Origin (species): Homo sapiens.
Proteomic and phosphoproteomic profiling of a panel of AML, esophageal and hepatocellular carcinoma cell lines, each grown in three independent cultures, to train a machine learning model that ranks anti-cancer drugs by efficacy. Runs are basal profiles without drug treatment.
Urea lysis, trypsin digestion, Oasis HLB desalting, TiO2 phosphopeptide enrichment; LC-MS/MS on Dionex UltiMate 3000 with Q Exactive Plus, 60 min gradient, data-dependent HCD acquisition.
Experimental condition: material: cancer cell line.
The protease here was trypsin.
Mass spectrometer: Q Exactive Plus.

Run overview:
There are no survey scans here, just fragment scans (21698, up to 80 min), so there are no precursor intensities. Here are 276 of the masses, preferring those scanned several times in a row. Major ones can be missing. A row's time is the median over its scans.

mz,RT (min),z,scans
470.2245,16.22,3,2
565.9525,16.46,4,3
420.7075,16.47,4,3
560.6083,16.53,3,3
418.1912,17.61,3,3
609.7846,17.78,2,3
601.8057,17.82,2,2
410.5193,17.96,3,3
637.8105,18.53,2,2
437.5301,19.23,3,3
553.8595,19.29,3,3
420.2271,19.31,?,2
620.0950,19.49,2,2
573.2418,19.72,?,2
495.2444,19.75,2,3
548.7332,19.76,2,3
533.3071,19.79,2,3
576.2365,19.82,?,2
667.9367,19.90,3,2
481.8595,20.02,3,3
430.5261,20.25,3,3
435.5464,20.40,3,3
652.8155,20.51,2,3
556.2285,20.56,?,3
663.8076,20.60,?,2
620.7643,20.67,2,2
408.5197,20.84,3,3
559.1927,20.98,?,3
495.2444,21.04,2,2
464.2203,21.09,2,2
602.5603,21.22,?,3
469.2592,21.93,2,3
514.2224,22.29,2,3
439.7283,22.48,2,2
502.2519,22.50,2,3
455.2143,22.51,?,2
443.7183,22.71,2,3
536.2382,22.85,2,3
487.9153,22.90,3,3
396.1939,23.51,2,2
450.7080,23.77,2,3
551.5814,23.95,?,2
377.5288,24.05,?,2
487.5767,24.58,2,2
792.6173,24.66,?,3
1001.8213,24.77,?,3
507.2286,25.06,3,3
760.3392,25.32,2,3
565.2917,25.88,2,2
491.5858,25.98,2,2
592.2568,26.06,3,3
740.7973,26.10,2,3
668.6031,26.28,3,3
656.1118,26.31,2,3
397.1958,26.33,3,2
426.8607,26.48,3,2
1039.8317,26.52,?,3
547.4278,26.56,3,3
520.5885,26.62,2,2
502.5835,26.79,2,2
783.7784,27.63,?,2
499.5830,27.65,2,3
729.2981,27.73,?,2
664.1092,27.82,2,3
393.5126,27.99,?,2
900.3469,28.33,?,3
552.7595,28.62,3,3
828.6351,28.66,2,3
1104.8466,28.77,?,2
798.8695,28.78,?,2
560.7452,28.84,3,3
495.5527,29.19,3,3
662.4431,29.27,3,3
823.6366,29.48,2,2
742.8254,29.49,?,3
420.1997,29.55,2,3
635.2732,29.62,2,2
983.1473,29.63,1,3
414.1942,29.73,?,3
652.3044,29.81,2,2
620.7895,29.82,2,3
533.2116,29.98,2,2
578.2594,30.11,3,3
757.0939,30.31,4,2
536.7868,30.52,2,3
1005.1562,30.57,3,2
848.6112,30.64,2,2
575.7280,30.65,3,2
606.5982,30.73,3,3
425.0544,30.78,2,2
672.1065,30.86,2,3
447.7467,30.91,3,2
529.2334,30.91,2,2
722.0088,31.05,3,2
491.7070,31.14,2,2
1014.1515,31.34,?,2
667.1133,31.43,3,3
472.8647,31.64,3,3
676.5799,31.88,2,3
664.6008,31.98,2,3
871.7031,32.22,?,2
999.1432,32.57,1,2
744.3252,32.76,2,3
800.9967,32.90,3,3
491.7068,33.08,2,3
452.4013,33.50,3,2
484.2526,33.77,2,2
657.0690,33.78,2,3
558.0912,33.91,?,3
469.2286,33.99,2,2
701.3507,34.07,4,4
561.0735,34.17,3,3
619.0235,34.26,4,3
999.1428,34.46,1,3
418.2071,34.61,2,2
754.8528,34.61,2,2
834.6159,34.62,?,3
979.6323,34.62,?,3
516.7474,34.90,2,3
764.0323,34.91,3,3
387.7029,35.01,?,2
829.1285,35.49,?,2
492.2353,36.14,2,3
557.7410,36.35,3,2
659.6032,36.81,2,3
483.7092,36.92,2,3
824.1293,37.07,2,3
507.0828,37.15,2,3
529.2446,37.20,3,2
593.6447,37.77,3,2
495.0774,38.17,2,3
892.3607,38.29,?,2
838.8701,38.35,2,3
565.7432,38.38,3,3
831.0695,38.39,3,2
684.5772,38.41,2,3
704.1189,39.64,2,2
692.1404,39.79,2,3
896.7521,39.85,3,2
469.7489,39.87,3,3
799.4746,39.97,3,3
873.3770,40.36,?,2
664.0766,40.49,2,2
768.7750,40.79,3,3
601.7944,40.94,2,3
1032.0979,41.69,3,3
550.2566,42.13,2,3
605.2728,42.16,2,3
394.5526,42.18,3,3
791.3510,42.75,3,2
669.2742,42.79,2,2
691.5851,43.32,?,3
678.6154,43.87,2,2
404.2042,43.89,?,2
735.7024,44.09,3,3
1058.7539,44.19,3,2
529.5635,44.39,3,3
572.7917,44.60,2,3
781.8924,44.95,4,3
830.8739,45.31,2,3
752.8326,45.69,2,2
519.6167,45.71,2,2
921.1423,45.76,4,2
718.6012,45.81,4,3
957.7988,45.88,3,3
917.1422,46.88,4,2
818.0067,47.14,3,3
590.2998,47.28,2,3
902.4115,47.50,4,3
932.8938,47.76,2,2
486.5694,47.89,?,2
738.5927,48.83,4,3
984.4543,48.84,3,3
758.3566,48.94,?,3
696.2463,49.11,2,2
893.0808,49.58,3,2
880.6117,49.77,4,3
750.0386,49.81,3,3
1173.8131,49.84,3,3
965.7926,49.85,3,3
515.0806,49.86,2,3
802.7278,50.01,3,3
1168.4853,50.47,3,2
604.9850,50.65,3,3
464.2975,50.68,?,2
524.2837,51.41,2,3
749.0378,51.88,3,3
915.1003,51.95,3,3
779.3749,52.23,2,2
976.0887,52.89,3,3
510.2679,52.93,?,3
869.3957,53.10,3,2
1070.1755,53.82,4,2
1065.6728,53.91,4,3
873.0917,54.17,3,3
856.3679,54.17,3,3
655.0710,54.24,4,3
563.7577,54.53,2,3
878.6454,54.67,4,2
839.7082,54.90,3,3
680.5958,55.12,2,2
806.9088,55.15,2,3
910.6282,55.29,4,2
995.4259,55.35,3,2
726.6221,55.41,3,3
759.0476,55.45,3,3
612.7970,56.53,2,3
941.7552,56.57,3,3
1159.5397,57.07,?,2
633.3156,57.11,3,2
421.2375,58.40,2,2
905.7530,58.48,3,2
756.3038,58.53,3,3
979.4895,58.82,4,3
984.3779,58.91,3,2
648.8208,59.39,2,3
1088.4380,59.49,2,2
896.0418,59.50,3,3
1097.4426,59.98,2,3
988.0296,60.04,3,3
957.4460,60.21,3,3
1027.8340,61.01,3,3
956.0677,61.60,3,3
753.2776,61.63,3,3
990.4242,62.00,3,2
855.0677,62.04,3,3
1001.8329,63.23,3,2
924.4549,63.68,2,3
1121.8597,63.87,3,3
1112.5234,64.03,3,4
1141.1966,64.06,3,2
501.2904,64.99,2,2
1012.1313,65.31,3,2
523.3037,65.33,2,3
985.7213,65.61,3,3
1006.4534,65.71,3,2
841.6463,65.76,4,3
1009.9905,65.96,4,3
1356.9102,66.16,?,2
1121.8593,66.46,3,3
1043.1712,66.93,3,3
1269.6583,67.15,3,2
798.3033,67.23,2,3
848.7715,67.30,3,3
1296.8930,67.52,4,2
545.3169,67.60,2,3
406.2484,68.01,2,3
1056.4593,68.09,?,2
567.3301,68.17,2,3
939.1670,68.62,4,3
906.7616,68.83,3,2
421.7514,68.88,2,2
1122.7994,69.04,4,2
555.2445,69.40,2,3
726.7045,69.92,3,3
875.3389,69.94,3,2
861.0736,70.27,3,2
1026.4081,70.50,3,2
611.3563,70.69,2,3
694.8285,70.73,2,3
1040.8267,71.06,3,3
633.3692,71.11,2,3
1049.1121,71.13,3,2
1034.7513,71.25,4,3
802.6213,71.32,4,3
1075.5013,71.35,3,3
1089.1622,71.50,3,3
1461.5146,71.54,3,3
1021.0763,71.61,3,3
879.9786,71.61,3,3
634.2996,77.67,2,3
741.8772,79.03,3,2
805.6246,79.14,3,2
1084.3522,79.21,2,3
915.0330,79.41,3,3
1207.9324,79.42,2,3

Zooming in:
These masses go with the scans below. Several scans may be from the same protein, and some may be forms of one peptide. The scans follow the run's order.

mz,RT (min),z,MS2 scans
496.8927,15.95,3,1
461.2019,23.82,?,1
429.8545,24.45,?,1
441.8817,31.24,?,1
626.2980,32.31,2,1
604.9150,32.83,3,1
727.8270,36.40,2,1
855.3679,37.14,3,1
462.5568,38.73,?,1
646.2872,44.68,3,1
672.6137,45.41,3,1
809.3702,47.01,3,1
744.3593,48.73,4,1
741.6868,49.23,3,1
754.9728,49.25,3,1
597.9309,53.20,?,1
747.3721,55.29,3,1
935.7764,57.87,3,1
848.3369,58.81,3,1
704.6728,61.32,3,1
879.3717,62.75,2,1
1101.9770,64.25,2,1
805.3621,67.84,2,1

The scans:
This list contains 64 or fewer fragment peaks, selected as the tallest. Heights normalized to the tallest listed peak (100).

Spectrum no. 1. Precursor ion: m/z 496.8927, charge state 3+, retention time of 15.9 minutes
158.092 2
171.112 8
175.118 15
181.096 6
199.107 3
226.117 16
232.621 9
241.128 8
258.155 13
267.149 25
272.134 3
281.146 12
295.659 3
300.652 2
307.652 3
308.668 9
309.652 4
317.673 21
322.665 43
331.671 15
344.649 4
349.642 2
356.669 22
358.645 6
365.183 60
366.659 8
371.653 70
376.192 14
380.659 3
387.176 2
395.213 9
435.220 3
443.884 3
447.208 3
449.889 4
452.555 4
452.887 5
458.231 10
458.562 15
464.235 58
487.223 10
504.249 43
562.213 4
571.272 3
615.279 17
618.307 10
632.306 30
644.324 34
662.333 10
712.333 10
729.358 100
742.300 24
Interpretation: TRHS(ph)PTPQQSNR, 99%
Source protein: Serine/arginine repetitive matrix protein 1 (SRRM1, Q8IYB3)
Labelled peaks: y1-NH3 (158.092), internal PT-CO (171.112), y1 (175.118), internal PT-H2O (181.096), internal PT (199.107), internal PQ (226.117), b4-H3PO4++ (232.621), b2-NH3 (241.128), b2 (258.155), y2-NH3 (272.134), b5-H3PO4++ (281.146), y5-H2O++ (307.652), b6-H3PO4++ (331.671), y6-NH3++ (356.669), y6++ (365.183), b6-H2O++ (371.653), y3 (376.192), b6++ (380.659), b3 (395.213), y8++ (464.235), y4-NH3 (487.223), y4 (504.249), b4 (562.213), y5-NH3 (615.279), y5 (632.306), b6-H3PO4 (662.333), y6-NH3 (712.333), y6 (729.358), b6-H2O (742.300)

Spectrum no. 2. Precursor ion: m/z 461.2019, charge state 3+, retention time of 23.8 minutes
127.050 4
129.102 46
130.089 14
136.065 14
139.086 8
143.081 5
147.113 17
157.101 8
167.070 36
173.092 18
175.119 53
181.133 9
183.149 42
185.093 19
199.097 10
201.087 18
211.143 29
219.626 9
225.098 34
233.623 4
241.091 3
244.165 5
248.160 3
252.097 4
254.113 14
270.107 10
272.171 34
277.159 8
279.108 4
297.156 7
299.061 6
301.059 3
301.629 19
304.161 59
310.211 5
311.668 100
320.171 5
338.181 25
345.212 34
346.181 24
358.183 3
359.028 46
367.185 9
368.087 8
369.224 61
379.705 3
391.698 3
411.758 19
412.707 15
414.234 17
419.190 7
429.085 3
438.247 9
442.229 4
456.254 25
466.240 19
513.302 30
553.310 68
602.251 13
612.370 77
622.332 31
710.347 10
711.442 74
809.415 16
Interpretation: AKSPT(ph)PS(ph)PSPPR, 50%; or AKS(ph)PTPS(ph)PSPPR, 45%
Source protein: Serine/arginine repetitive matrix protein 1 (SRRM1, Q8IYB3)
Labelled peaks, assuming the first: y1 (175.119), y4-H2O++ (219.626), y2 (272.171), y5++ (277.159), y6-H3PO4++ (311.668), y3 (369.224), y4-H2O (438.247), y4 (456.254), y5 (553.310), y6-H3PO4 (622.332)

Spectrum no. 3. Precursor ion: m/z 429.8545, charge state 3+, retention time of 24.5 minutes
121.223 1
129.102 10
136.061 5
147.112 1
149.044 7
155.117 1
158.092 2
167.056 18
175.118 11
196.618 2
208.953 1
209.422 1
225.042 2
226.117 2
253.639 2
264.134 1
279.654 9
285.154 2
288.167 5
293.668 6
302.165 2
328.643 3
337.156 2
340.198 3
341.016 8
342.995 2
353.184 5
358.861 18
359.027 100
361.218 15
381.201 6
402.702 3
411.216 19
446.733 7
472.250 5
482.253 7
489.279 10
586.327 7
Interpretation: KAAS(ph)PS(ph)PQSVR, 99%
Source protein: Serine/arginine repetitive matrix protein 1 (SRRM1, Q8IYB3)
Labelled peaks: y1-NH3 (158.092), y1 (175.118), y5-NH3++ (285.154), y5++ (293.668), b4-H3PO4 (340.198), y3 (361.218), y4-NH3 (472.250), y4 (489.279), y5 (586.327)

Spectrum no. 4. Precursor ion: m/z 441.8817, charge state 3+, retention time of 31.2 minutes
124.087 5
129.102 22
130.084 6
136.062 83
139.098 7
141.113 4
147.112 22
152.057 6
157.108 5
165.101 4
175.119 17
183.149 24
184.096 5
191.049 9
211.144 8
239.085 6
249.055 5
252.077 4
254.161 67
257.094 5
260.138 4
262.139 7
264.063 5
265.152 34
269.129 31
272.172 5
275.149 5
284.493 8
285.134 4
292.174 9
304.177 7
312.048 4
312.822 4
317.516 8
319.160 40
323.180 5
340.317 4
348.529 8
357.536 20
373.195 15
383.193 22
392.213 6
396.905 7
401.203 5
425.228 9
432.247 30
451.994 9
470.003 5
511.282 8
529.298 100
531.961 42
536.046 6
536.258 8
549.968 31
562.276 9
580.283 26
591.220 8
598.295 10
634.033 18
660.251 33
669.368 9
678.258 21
Interpretation: RPS(ph)STSVPLGDK, 50%; or RPSS(ph)TSVPLGDK, 30%; or RPSST(ph)SVPLGDK, 10%; or RPSSTS(ph)VPLGDK, 5%
Source protein: Nuclear distribution protein nudE homolog 1 (NDE1, Q9NXR1)
Labelled peaks, assuming the first: y1-H2O (129.102), y1-NH3 (130.084), y1 (147.112), b2 (254.161), y2 (262.139), y5++ (265.152), y3 (319.160), b3-H3PO4 (323.180), internal PLGD (383.193), y4 (432.247), y5-H2O (511.282), y5 (529.298), b6-H3PO4 (598.295), b6-H2O (678.258)

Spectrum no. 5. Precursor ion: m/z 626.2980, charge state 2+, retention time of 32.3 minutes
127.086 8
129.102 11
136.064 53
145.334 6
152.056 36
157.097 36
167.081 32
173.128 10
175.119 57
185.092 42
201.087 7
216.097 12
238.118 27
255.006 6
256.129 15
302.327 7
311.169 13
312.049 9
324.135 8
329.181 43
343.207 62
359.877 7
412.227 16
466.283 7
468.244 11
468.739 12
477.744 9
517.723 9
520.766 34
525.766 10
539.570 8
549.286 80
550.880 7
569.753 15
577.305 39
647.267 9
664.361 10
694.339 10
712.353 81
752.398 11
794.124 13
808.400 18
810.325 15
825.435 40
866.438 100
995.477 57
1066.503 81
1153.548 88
Interpretation: no peptide assigned

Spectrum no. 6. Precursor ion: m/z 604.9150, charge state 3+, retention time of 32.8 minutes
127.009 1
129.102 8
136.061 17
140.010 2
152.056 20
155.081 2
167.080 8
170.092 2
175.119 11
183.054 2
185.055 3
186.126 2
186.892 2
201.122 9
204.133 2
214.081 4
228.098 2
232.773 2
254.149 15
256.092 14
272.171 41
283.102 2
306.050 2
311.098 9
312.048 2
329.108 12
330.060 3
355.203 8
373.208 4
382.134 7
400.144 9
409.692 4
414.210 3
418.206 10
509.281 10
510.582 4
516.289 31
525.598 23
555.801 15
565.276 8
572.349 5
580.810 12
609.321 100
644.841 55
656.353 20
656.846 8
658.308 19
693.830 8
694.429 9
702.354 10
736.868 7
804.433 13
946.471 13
Interpretation: S(ph)GSDAGEARPPTPAS(ph)PR, 55%; or SGS(ph)DAGEARPPTPAS(ph)PR, 40%
Source protein: Signal-induced proliferation-associated protein 1 (SIPA1, Q96FS4)
Labelled peaks, assuming the first: a1 (140.010), y1 (175.119), b3-H3PO4 (214.081), y2 (272.171), b4-H3PO4 (329.108), b5-H3PO4 (400.144), internal GEAR (414.210), y5-H3PO4 (509.281), y10-H3PO4++ (516.289), y10++ (565.276), y11-H3PO4++ (580.810), y12-H3PO4++ (609.321), y13-H3PO4++ (644.841), y12++ (658.308), y13++ (693.830), y14-H3PO4++ (702.354), y8-H3PO4 (804.433)

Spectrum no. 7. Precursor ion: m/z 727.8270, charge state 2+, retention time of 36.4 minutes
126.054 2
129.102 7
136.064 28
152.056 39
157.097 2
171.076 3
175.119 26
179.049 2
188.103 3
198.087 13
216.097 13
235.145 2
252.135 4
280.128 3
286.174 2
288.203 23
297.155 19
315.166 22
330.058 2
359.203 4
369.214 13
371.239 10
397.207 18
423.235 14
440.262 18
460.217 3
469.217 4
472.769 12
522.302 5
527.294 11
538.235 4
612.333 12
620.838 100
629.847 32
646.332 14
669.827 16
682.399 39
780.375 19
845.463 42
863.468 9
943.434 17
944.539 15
Interpretation: QSVVYGGKS(ph)T(ph)IR, 95%; or QSVVY(ph)GGKST(ph)IR, 5%
Source protein: U4/U6 small nuclear ribonucleoprotein Prp31 (PRPF31, Q8WWY3)
Labelled peaks, assuming the first: y1 (175.119), a2 (188.103), b2-H2O (198.087), b2 (216.097), internal SVV (286.174), y2 (288.203), b3-H2O (297.155), b3 (315.166), y3-H3PO4 (371.239), b4-NH3 (397.207), y3 (469.217), y4-H3PO4 (538.235), y7-H3PO4 (780.375), y8-H3PO4 (943.434)

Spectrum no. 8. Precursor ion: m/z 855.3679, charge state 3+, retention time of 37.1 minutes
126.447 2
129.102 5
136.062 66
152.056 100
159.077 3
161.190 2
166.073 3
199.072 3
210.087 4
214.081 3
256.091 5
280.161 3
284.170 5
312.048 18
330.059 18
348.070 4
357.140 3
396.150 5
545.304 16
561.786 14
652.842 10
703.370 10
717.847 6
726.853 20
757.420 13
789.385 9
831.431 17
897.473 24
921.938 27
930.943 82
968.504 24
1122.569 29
Interpretation: SSGSEGTPADTGDLS(ph)PGHGASAPSVSR, 90%
Source protein: PWWP domain-containing protein 2B (PWWP2B, Q6NUJ5)
Labelled peaks: b3-H2O (214.081), y5 (545.304), y12++ (561.786), y14-H3PO4++ (652.842), y7 (703.370), y17-H3PO4++ (789.385), y9 (831.431), y20-H3PO4++ (930.943), y10 (968.504), y12 (1122.569)

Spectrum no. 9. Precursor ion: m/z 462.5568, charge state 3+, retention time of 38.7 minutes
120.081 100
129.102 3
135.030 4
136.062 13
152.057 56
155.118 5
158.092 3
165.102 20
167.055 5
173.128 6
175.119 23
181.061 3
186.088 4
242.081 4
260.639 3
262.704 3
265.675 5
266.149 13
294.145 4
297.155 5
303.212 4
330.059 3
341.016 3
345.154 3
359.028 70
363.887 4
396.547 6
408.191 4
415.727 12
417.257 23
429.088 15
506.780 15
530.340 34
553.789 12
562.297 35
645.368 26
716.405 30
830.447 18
Interpretation: FQS(ph)LNADINKR, 99%
Source protein: Leukocyte elastase inhibitor (SERPINB1, P30740)
Labelled peaks: F immonium (120.081), y1-NH3 (158.092), y1 (175.119), internal NA (186.088), y4++ (265.675), y2 (303.212), b3-H3PO4 (345.154), y7++ (415.727), y3 (417.257), y9-H3PO4++ (506.780), y4 (530.340), y5 (645.368), y6 (716.405), y7 (830.447)

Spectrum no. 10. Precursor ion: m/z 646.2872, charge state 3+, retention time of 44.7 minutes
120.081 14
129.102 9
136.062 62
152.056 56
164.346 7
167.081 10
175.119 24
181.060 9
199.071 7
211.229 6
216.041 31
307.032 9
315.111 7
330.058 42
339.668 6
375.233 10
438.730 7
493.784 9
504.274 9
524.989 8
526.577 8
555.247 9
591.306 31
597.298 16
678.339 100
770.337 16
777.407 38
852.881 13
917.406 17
Interpretation: S(ph)QERPGN(deam)FYVSSESIR, 40%; or S(ph)Q(deam)ERPGNFYVSSESIR, 40%; or S(ph)QERPGNFYVSSESIR picked at isotope +1, 10%; or anything else, 10%
Source protein: Phosphoinositide 3-kinase adapter protein 1 (PIK3AP1, Q6ZUJ8)
Labelled peaks, assuming the first: F immonium (120.081), y1 (175.119), y6++ (339.668), y3 (375.233), y4 (504.274), y5 (591.306), y6 (678.339), y7 (777.407)

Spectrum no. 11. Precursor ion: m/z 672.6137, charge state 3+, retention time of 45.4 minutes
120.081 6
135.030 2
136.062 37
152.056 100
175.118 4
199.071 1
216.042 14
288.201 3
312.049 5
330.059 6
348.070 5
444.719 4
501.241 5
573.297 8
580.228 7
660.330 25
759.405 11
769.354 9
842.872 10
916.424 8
Interpretation: SQERPGNFY(ph)VSS(ph)ESIR, 45%; or SQERPGNFY(ph)VSSES(ph)IR, 45%; or SQERPGNFY(ph)VS(ph)SESIR, 5%
Source protein: Phosphoinositide 3-kinase adapter protein 1 (PIK3AP1, Q6ZUJ8)
Labelled peaks, assuming the first: F immonium (120.081), y1 (175.118), b2-NH3 (199.071), Y(ph) immonium (216.042), y2 (288.201), b4 (501.241), y5-H3PO4 (573.297), b9++ (580.228), y6-H3PO4 (660.330), b7 (769.354), b8 (916.424)

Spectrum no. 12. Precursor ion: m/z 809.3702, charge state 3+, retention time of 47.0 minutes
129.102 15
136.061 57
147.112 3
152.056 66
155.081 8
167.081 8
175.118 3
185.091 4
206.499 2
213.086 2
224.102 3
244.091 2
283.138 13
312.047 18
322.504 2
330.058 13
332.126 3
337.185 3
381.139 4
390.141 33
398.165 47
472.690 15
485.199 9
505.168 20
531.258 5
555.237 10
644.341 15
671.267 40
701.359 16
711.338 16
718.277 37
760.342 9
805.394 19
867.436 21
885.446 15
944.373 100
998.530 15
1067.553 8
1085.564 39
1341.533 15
Interpretation: KAEAMLGPSLSPGQDPEGGVDY(ph)K, 99%
Source protein: Macrophage colony-stimulating factor 1 receptor (CSF1R, P07333)
Labelled peaks: y1-H2O (129.102), y1 (147.112), internal GP (155.081), internal PS-H2O (167.081), internal PS (185.091), internal DP (213.086), internal QD (244.091), internal PGQ (283.138), internal EAM (332.126), y2 (390.141), internal PGQD (398.165), y8++ (472.690), y3 (505.168), b5 (531.258), internal PEGGVD (555.237), b6 (644.341), y12++ (671.267), b7 (701.359), y6 (718.277), b9-H2O (867.436), b9 (885.446), y8 (944.373), b10 (998.530), b11-H2O (1067.553), b11 (1085.564), y12 (1341.533)

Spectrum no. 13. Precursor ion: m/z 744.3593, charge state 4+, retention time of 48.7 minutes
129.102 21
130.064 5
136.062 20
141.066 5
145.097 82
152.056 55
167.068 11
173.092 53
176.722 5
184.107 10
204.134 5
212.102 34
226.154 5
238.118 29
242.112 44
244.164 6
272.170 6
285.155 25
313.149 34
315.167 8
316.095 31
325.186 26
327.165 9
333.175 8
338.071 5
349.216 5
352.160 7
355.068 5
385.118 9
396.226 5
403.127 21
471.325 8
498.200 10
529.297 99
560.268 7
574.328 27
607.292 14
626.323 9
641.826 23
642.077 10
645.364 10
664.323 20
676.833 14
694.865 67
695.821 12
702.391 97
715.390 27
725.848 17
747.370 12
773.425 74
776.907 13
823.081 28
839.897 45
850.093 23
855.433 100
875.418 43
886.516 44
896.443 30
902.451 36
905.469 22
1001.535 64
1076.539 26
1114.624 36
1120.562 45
Interpretation: TAS(ph)APNLAETEKETAEHLDLAGASSRPK, 98%
Source protein: Liprin-beta-1 (PPFIBP1, Q86W92)
Labelled peaks: y1-H2O (129.102), a2 (145.097), b2 (173.092), internal PN-CO (184.107), internal PN (212.102), y2-H2O (226.154), b3-H3PO4 (242.112), y2 (244.164), b4-H3PO4 (313.149), internal PNL (325.186), internal APNL (396.226), y5 (574.328), y6 (645.364), y7 (702.391), y21+++ (747.370), y8 (773.425), y15++ (776.907), y23+++ (823.081), y24+++ (855.433), y9 (886.516), y17++ (905.469), y10 (1001.535), y20-NH3++ (1076.539), y11 (1114.624), y21++ (1120.562)

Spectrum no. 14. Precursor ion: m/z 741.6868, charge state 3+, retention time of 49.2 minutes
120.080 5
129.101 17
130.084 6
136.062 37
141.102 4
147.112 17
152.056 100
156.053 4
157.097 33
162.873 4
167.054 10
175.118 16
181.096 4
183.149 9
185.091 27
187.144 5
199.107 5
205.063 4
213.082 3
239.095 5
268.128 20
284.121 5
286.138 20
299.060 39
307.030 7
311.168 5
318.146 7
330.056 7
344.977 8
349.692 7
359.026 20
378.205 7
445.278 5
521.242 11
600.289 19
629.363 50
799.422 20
Interpretation: SPTLSQVHS(ph)PLVTS(ph)PSANLK, 60%; or SPTLS(ph)QVHSPLVTS(ph)PSANLK, 10%; or SPTLSQVHS(ph)PLVT(ph)SPSANLK, 10%; or anything else, 20%
Source protein: B-cell CLL/lymphoma 9-like protein (BCL9L, Q86UU0)
Labelled peaks, assuming the first: y1-H2O (129.101), y1-NH3 (130.084), y1 (147.112), a2 (157.097), b2 (185.091), b3-H2O (268.128), b3 (286.138), y7-H3PO4++ (349.692), y4 (445.278), y6 (629.363), y8-H3PO4 (799.422)

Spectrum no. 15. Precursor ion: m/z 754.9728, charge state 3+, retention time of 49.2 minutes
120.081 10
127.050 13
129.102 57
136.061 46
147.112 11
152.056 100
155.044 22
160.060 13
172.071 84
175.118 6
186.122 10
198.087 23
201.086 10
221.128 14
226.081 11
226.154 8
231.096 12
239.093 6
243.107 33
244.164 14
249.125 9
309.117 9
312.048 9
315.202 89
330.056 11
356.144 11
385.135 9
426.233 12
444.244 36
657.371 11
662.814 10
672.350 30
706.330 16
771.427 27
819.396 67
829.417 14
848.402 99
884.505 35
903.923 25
Interpretation: no peptide assigned

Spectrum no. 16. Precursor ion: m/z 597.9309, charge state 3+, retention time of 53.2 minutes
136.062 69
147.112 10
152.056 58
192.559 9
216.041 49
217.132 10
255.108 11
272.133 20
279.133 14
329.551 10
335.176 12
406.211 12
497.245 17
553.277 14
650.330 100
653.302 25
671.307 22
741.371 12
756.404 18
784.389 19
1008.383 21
Interpretation: DRPQSSIY(ph)DPFAGMK, 99%
Source protein: Phosphoinositide 3-kinase adapter protein 1 (PIK3AP1, Q6ZUJ8)
Labelled peaks: y1 (147.112), Y(ph) immonium (216.041), b2-NH3 (255.108), b2 (272.133), y3 (335.176), y4 (406.211), b4 (497.245), y5 (553.277), y6 (650.330), b6-H2O (653.302), b6 (671.307), b7 (784.389), y8 (1008.383)

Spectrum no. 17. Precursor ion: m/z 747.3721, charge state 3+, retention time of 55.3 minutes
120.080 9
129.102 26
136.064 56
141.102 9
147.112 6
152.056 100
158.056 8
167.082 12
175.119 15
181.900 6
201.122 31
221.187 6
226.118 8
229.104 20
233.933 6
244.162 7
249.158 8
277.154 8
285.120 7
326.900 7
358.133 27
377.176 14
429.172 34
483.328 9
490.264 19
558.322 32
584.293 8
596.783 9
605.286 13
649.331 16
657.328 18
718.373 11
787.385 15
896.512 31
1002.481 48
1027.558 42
Interpretation: KLVAAASPSAMLSQS(ph)LDLSDR, 95%; or KLVAAASPSAMLS(ph)QSLDLSDR, 5%
Source protein: Unconventional myosin-IXb (MYO9B, Q13459)
Labelled peaks, assuming the first: y1 (175.119), y3 (377.176), b5 (483.328), y4 (490.264), y5 (605.286), y6 (718.373), y7-H3PO4 (787.385), b10 (896.512), y9-H3PO4 (1002.481), b11 (1027.558)

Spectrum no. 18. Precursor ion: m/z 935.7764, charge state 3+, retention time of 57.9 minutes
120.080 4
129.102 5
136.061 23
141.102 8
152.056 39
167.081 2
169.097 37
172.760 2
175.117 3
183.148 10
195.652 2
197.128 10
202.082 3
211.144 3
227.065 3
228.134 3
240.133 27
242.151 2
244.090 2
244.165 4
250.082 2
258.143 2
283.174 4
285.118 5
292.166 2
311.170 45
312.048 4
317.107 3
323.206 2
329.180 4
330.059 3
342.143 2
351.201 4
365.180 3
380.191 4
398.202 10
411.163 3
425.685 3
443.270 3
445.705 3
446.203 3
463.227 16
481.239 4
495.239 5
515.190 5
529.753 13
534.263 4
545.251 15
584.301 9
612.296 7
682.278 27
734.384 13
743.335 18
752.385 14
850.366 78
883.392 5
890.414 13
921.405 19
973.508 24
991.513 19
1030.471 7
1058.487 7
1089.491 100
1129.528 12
Interpretation: PISADQMFVSAPVNSTAPAAPAPSSS(ph)PK, 85%; or anything else, 15%
Source protein: Zinc finger protein 592 (ZNF592, Q92610)
Labelled peaks: F immonium (120.080), y1-H2O (129.102), internal AP-CO (141.102), internal AP (169.097), a2 (183.148), internal PV (197.128), internal NS (202.082), b2 (211.144), internal APA (240.133), internal DQ (244.090), y2 (244.165), internal VSA (258.143), internal PVN (311.170), b4-H2O (351.201), internal PVNS (398.202), y3 (411.163), y8++ (425.685), y11++ (545.251), y6-H3PO4 (584.301), b6 (612.296), y6 (682.278), b7 (743.335), y8-H3PO4 (752.385), y8 (850.366), b8 (890.414), y9 (921.405), y11-H3PO4 (991.513), b10-H2O (1058.487), y11 (1089.491), b11-H2O (1129.528)

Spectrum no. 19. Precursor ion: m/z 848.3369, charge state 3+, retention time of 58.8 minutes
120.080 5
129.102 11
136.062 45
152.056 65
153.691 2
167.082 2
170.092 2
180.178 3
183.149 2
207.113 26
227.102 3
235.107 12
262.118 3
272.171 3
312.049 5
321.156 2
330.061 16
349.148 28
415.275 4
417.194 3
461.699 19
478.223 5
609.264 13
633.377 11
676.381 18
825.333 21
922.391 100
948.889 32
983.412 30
Interpretation: SFNMPSLDKMDGS(ph)MPSEMESSR, 50%; or SFNMPS(ph)LDKMDGSMPSEMESSR, 40%
Source protein: Melanoma inhibitory activity protein 2 (MIA2, Q96PC5) (or a close relative)
Labelled peaks, assuming the first: F immonium (120.080), a2 (207.113), b2 (235.107), internal FN (262.118), a3 (321.156), b3 (349.148), y8++ (461.699), y4 (478.223), y5 (609.264), y7 (825.333), y8 (922.391), y18-H3PO4++ (983.412)

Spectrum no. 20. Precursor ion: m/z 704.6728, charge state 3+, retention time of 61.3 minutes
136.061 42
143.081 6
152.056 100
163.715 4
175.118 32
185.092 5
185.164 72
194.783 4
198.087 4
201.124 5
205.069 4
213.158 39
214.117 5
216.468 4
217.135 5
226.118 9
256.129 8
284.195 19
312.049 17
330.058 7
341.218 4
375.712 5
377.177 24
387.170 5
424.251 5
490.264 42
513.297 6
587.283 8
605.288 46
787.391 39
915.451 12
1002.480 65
Compared with scan 17, the neutral mass is about 128.10 Da lighter. The peaks in common include scan 17's y1, y3, y4 and y5.
Interpretation: LVAAASPSAMLSQS(ph)LDLSDR, 98%
Source protein: Unconventional myosin-IXb (MYO9B, Q13459)
Labelled peaks: internal AA (143.081), y1 (175.118), internal SP (185.092), a2 (185.164), internal LS (201.124), b2 (213.158), internal AAA (214.117), internal ASP (256.129), b3 (284.195), y3 (377.177), internal PSAM (387.170), y4 (490.264), b6 (513.297), y5-H2O (587.283), y5 (605.288), y7-H3PO4 (787.391), y8-H3PO4 (915.451), y9-H3PO4 (1002.480)

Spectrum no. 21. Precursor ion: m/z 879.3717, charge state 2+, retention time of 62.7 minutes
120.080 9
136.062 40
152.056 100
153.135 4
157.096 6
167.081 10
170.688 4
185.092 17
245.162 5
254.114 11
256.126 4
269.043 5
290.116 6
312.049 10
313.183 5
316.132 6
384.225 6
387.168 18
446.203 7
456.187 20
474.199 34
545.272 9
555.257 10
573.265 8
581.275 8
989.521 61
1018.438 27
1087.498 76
Interpretation: SPSMAVPS(ph)PGWVAS(ph)PK, 90%
Source protein: B-cell CLL/lymphoma 9-like protein (BCL9L, Q86UU0)
Labelled peaks: a2 (157.096), b2-H2O (167.081), b2 (185.092), b3-H2O (254.114), internal SMA (290.116), y3-H3PO4 (313.183), internal PSM (316.132), y4-H3PO4 (384.225), internal PSMA (387.168), a5 (446.203), b5-H2O (456.187), b5 (474.199), a6 (545.272), b6-H2O (555.257), b6 (573.265), y5 (581.275), y10-H3PO4 (1087.498)

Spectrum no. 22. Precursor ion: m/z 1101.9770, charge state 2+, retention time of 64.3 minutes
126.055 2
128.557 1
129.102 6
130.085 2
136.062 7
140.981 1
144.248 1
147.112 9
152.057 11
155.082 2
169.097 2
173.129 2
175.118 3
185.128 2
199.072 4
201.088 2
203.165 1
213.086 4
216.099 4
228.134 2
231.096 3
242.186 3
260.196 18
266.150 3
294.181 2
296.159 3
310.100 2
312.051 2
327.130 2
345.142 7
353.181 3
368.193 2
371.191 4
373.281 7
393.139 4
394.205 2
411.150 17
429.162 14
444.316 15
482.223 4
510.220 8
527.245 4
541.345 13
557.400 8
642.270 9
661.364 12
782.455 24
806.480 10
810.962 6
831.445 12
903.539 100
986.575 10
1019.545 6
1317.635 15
Interpretation: QSETVDQNS(ph)DSDEMLAILK, 95%
Source protein: Transcriptional regulator ATRX (ATRX, P46100)
Labelled peaks: y1-H2O (129.102), y1-NH3 (130.085), y1 (147.112), b2-NH3 (199.072), b2 (216.099), y2-H2O (242.186), y2 (260.196), b3-H2O (327.130), b3 (345.142), y3 (373.281), b4-NH3 (429.162), y4 (444.316), b5-H2O (527.245), y5 (557.400), b6-H2O (642.270), y9 (1019.545), y12-H3PO4 (1317.635)

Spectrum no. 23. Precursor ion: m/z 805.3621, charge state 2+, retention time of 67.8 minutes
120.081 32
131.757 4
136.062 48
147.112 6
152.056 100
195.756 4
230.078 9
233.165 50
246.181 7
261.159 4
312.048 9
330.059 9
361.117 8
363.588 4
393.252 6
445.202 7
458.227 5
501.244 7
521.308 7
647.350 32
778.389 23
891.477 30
Interpretation: FIDNMLMGS(ph)GAFVK, 99%
Source protein: Endoribonuclease Dicer (DICER1, Q9UPY3)
Labelled peaks: F immonium (120.081), y1 (147.112), internal DN (230.078), a2 (233.165), y2 (246.181), b2 (261.159), internal DNM (361.117), y3 (393.252), y5 (521.308), y7-H3PO4 (647.350), y8-H3PO4 (778.389), y9-H3PO4 (891.477)

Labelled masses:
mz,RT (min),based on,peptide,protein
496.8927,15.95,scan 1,TRHS(ph)PTPQQSNR,SRRM1
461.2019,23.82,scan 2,AKSPT(ph)PS(ph)PSPPR (site uncertain),SRRM1
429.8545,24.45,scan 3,KAAS(ph)PS(ph)PQSVR,SRRM1
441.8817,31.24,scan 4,RPS(ph)STSVPLGDK (site uncertain),NDE1
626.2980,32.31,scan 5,not assigned,-
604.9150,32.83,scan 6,S(ph)GSDAGEARPPTPAS(ph)PR (site uncertain),SIPA1
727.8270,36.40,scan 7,QSVVYGGKS(ph)T(ph)IR (site uncertain),PRPF31
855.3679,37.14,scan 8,SSGSEGTPADTGDLS(ph)PGHGASAPSVSR,PWWP2B
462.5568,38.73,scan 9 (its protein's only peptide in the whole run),FQS(ph)LNADINKR,SERPINB1 (rests on one peptide)
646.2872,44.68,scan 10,S(ph)QERPGN(deam)FYVSSESIR (uncertain),PIK3AP1
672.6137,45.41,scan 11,SQERPGNFY(ph)VSS(ph)ESIR (site uncertain),PIK3AP1
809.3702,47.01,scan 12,KAEAMLGPSLSPGQDPEGGVDY(ph)K,CSF1R
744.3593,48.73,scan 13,TAS(ph)APNLAETEKETAEHLDLAGASSRPK,PPFIBP1
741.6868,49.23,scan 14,SPTLSQVHS(ph)PLVTS(ph)PSANLK (site uncertain),BCL9L
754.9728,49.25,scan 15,not assigned,-
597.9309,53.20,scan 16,DRPQSSIY(ph)DPFAGMK,PIK3AP1
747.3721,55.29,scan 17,KLVAAASPSAMLSQS(ph)LDLSDR (site uncertain),MYO9B
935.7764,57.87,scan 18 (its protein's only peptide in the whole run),PISADQMFVSAPVNSTAPAAPAPSSS(ph)PK,ZNF592 (rests on one peptide)
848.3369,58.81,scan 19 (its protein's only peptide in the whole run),SFNMPSLDKMDGS(ph)MPSEMESSR (site uncertain),MIA2 (or a close relative) (rests on one peptide)
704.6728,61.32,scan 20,LVAAASPSAMLSQS(ph)LDLSDR,MYO9B
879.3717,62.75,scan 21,SPSMAVPS(ph)PGWVAS(ph)PK,BCL9L
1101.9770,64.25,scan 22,QSETVDQNS(ph)DSDEMLAILK,ATRX
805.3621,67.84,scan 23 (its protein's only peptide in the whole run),FIDNMLMGS(ph)GAFVK,DICER1 (rests on one peptide)

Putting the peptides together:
- Scans 1, 2 and 3: 3 peptides of Serine/arginine repetitive matrix protein 1 (SRRM1, Q8IYB3). These scans cover residues 411-422, 735-745 and 789-800 of its 904 residues.
- Scans 10, 11 and 16: 2 peptides of Phosphoinositide 3-kinase adapter protein 1 (PIK3AP1, Q6ZUJ8). These scans cover residues 562-577 and 587-601 of its 805 residues.
- Scans 14 and 21: 2 peptides of B-cell CLL/lymphoma 9-like protein (BCL9L, Q86UU0). These scans cover residues 934-953 and 997-1012 of its 1499 residues.
- Scans 17 and 20: 2 peptides of Unconventional myosin-IXb (MYO9B, Q13459). These scans cover residues 1317-1337 of its 2157 residues.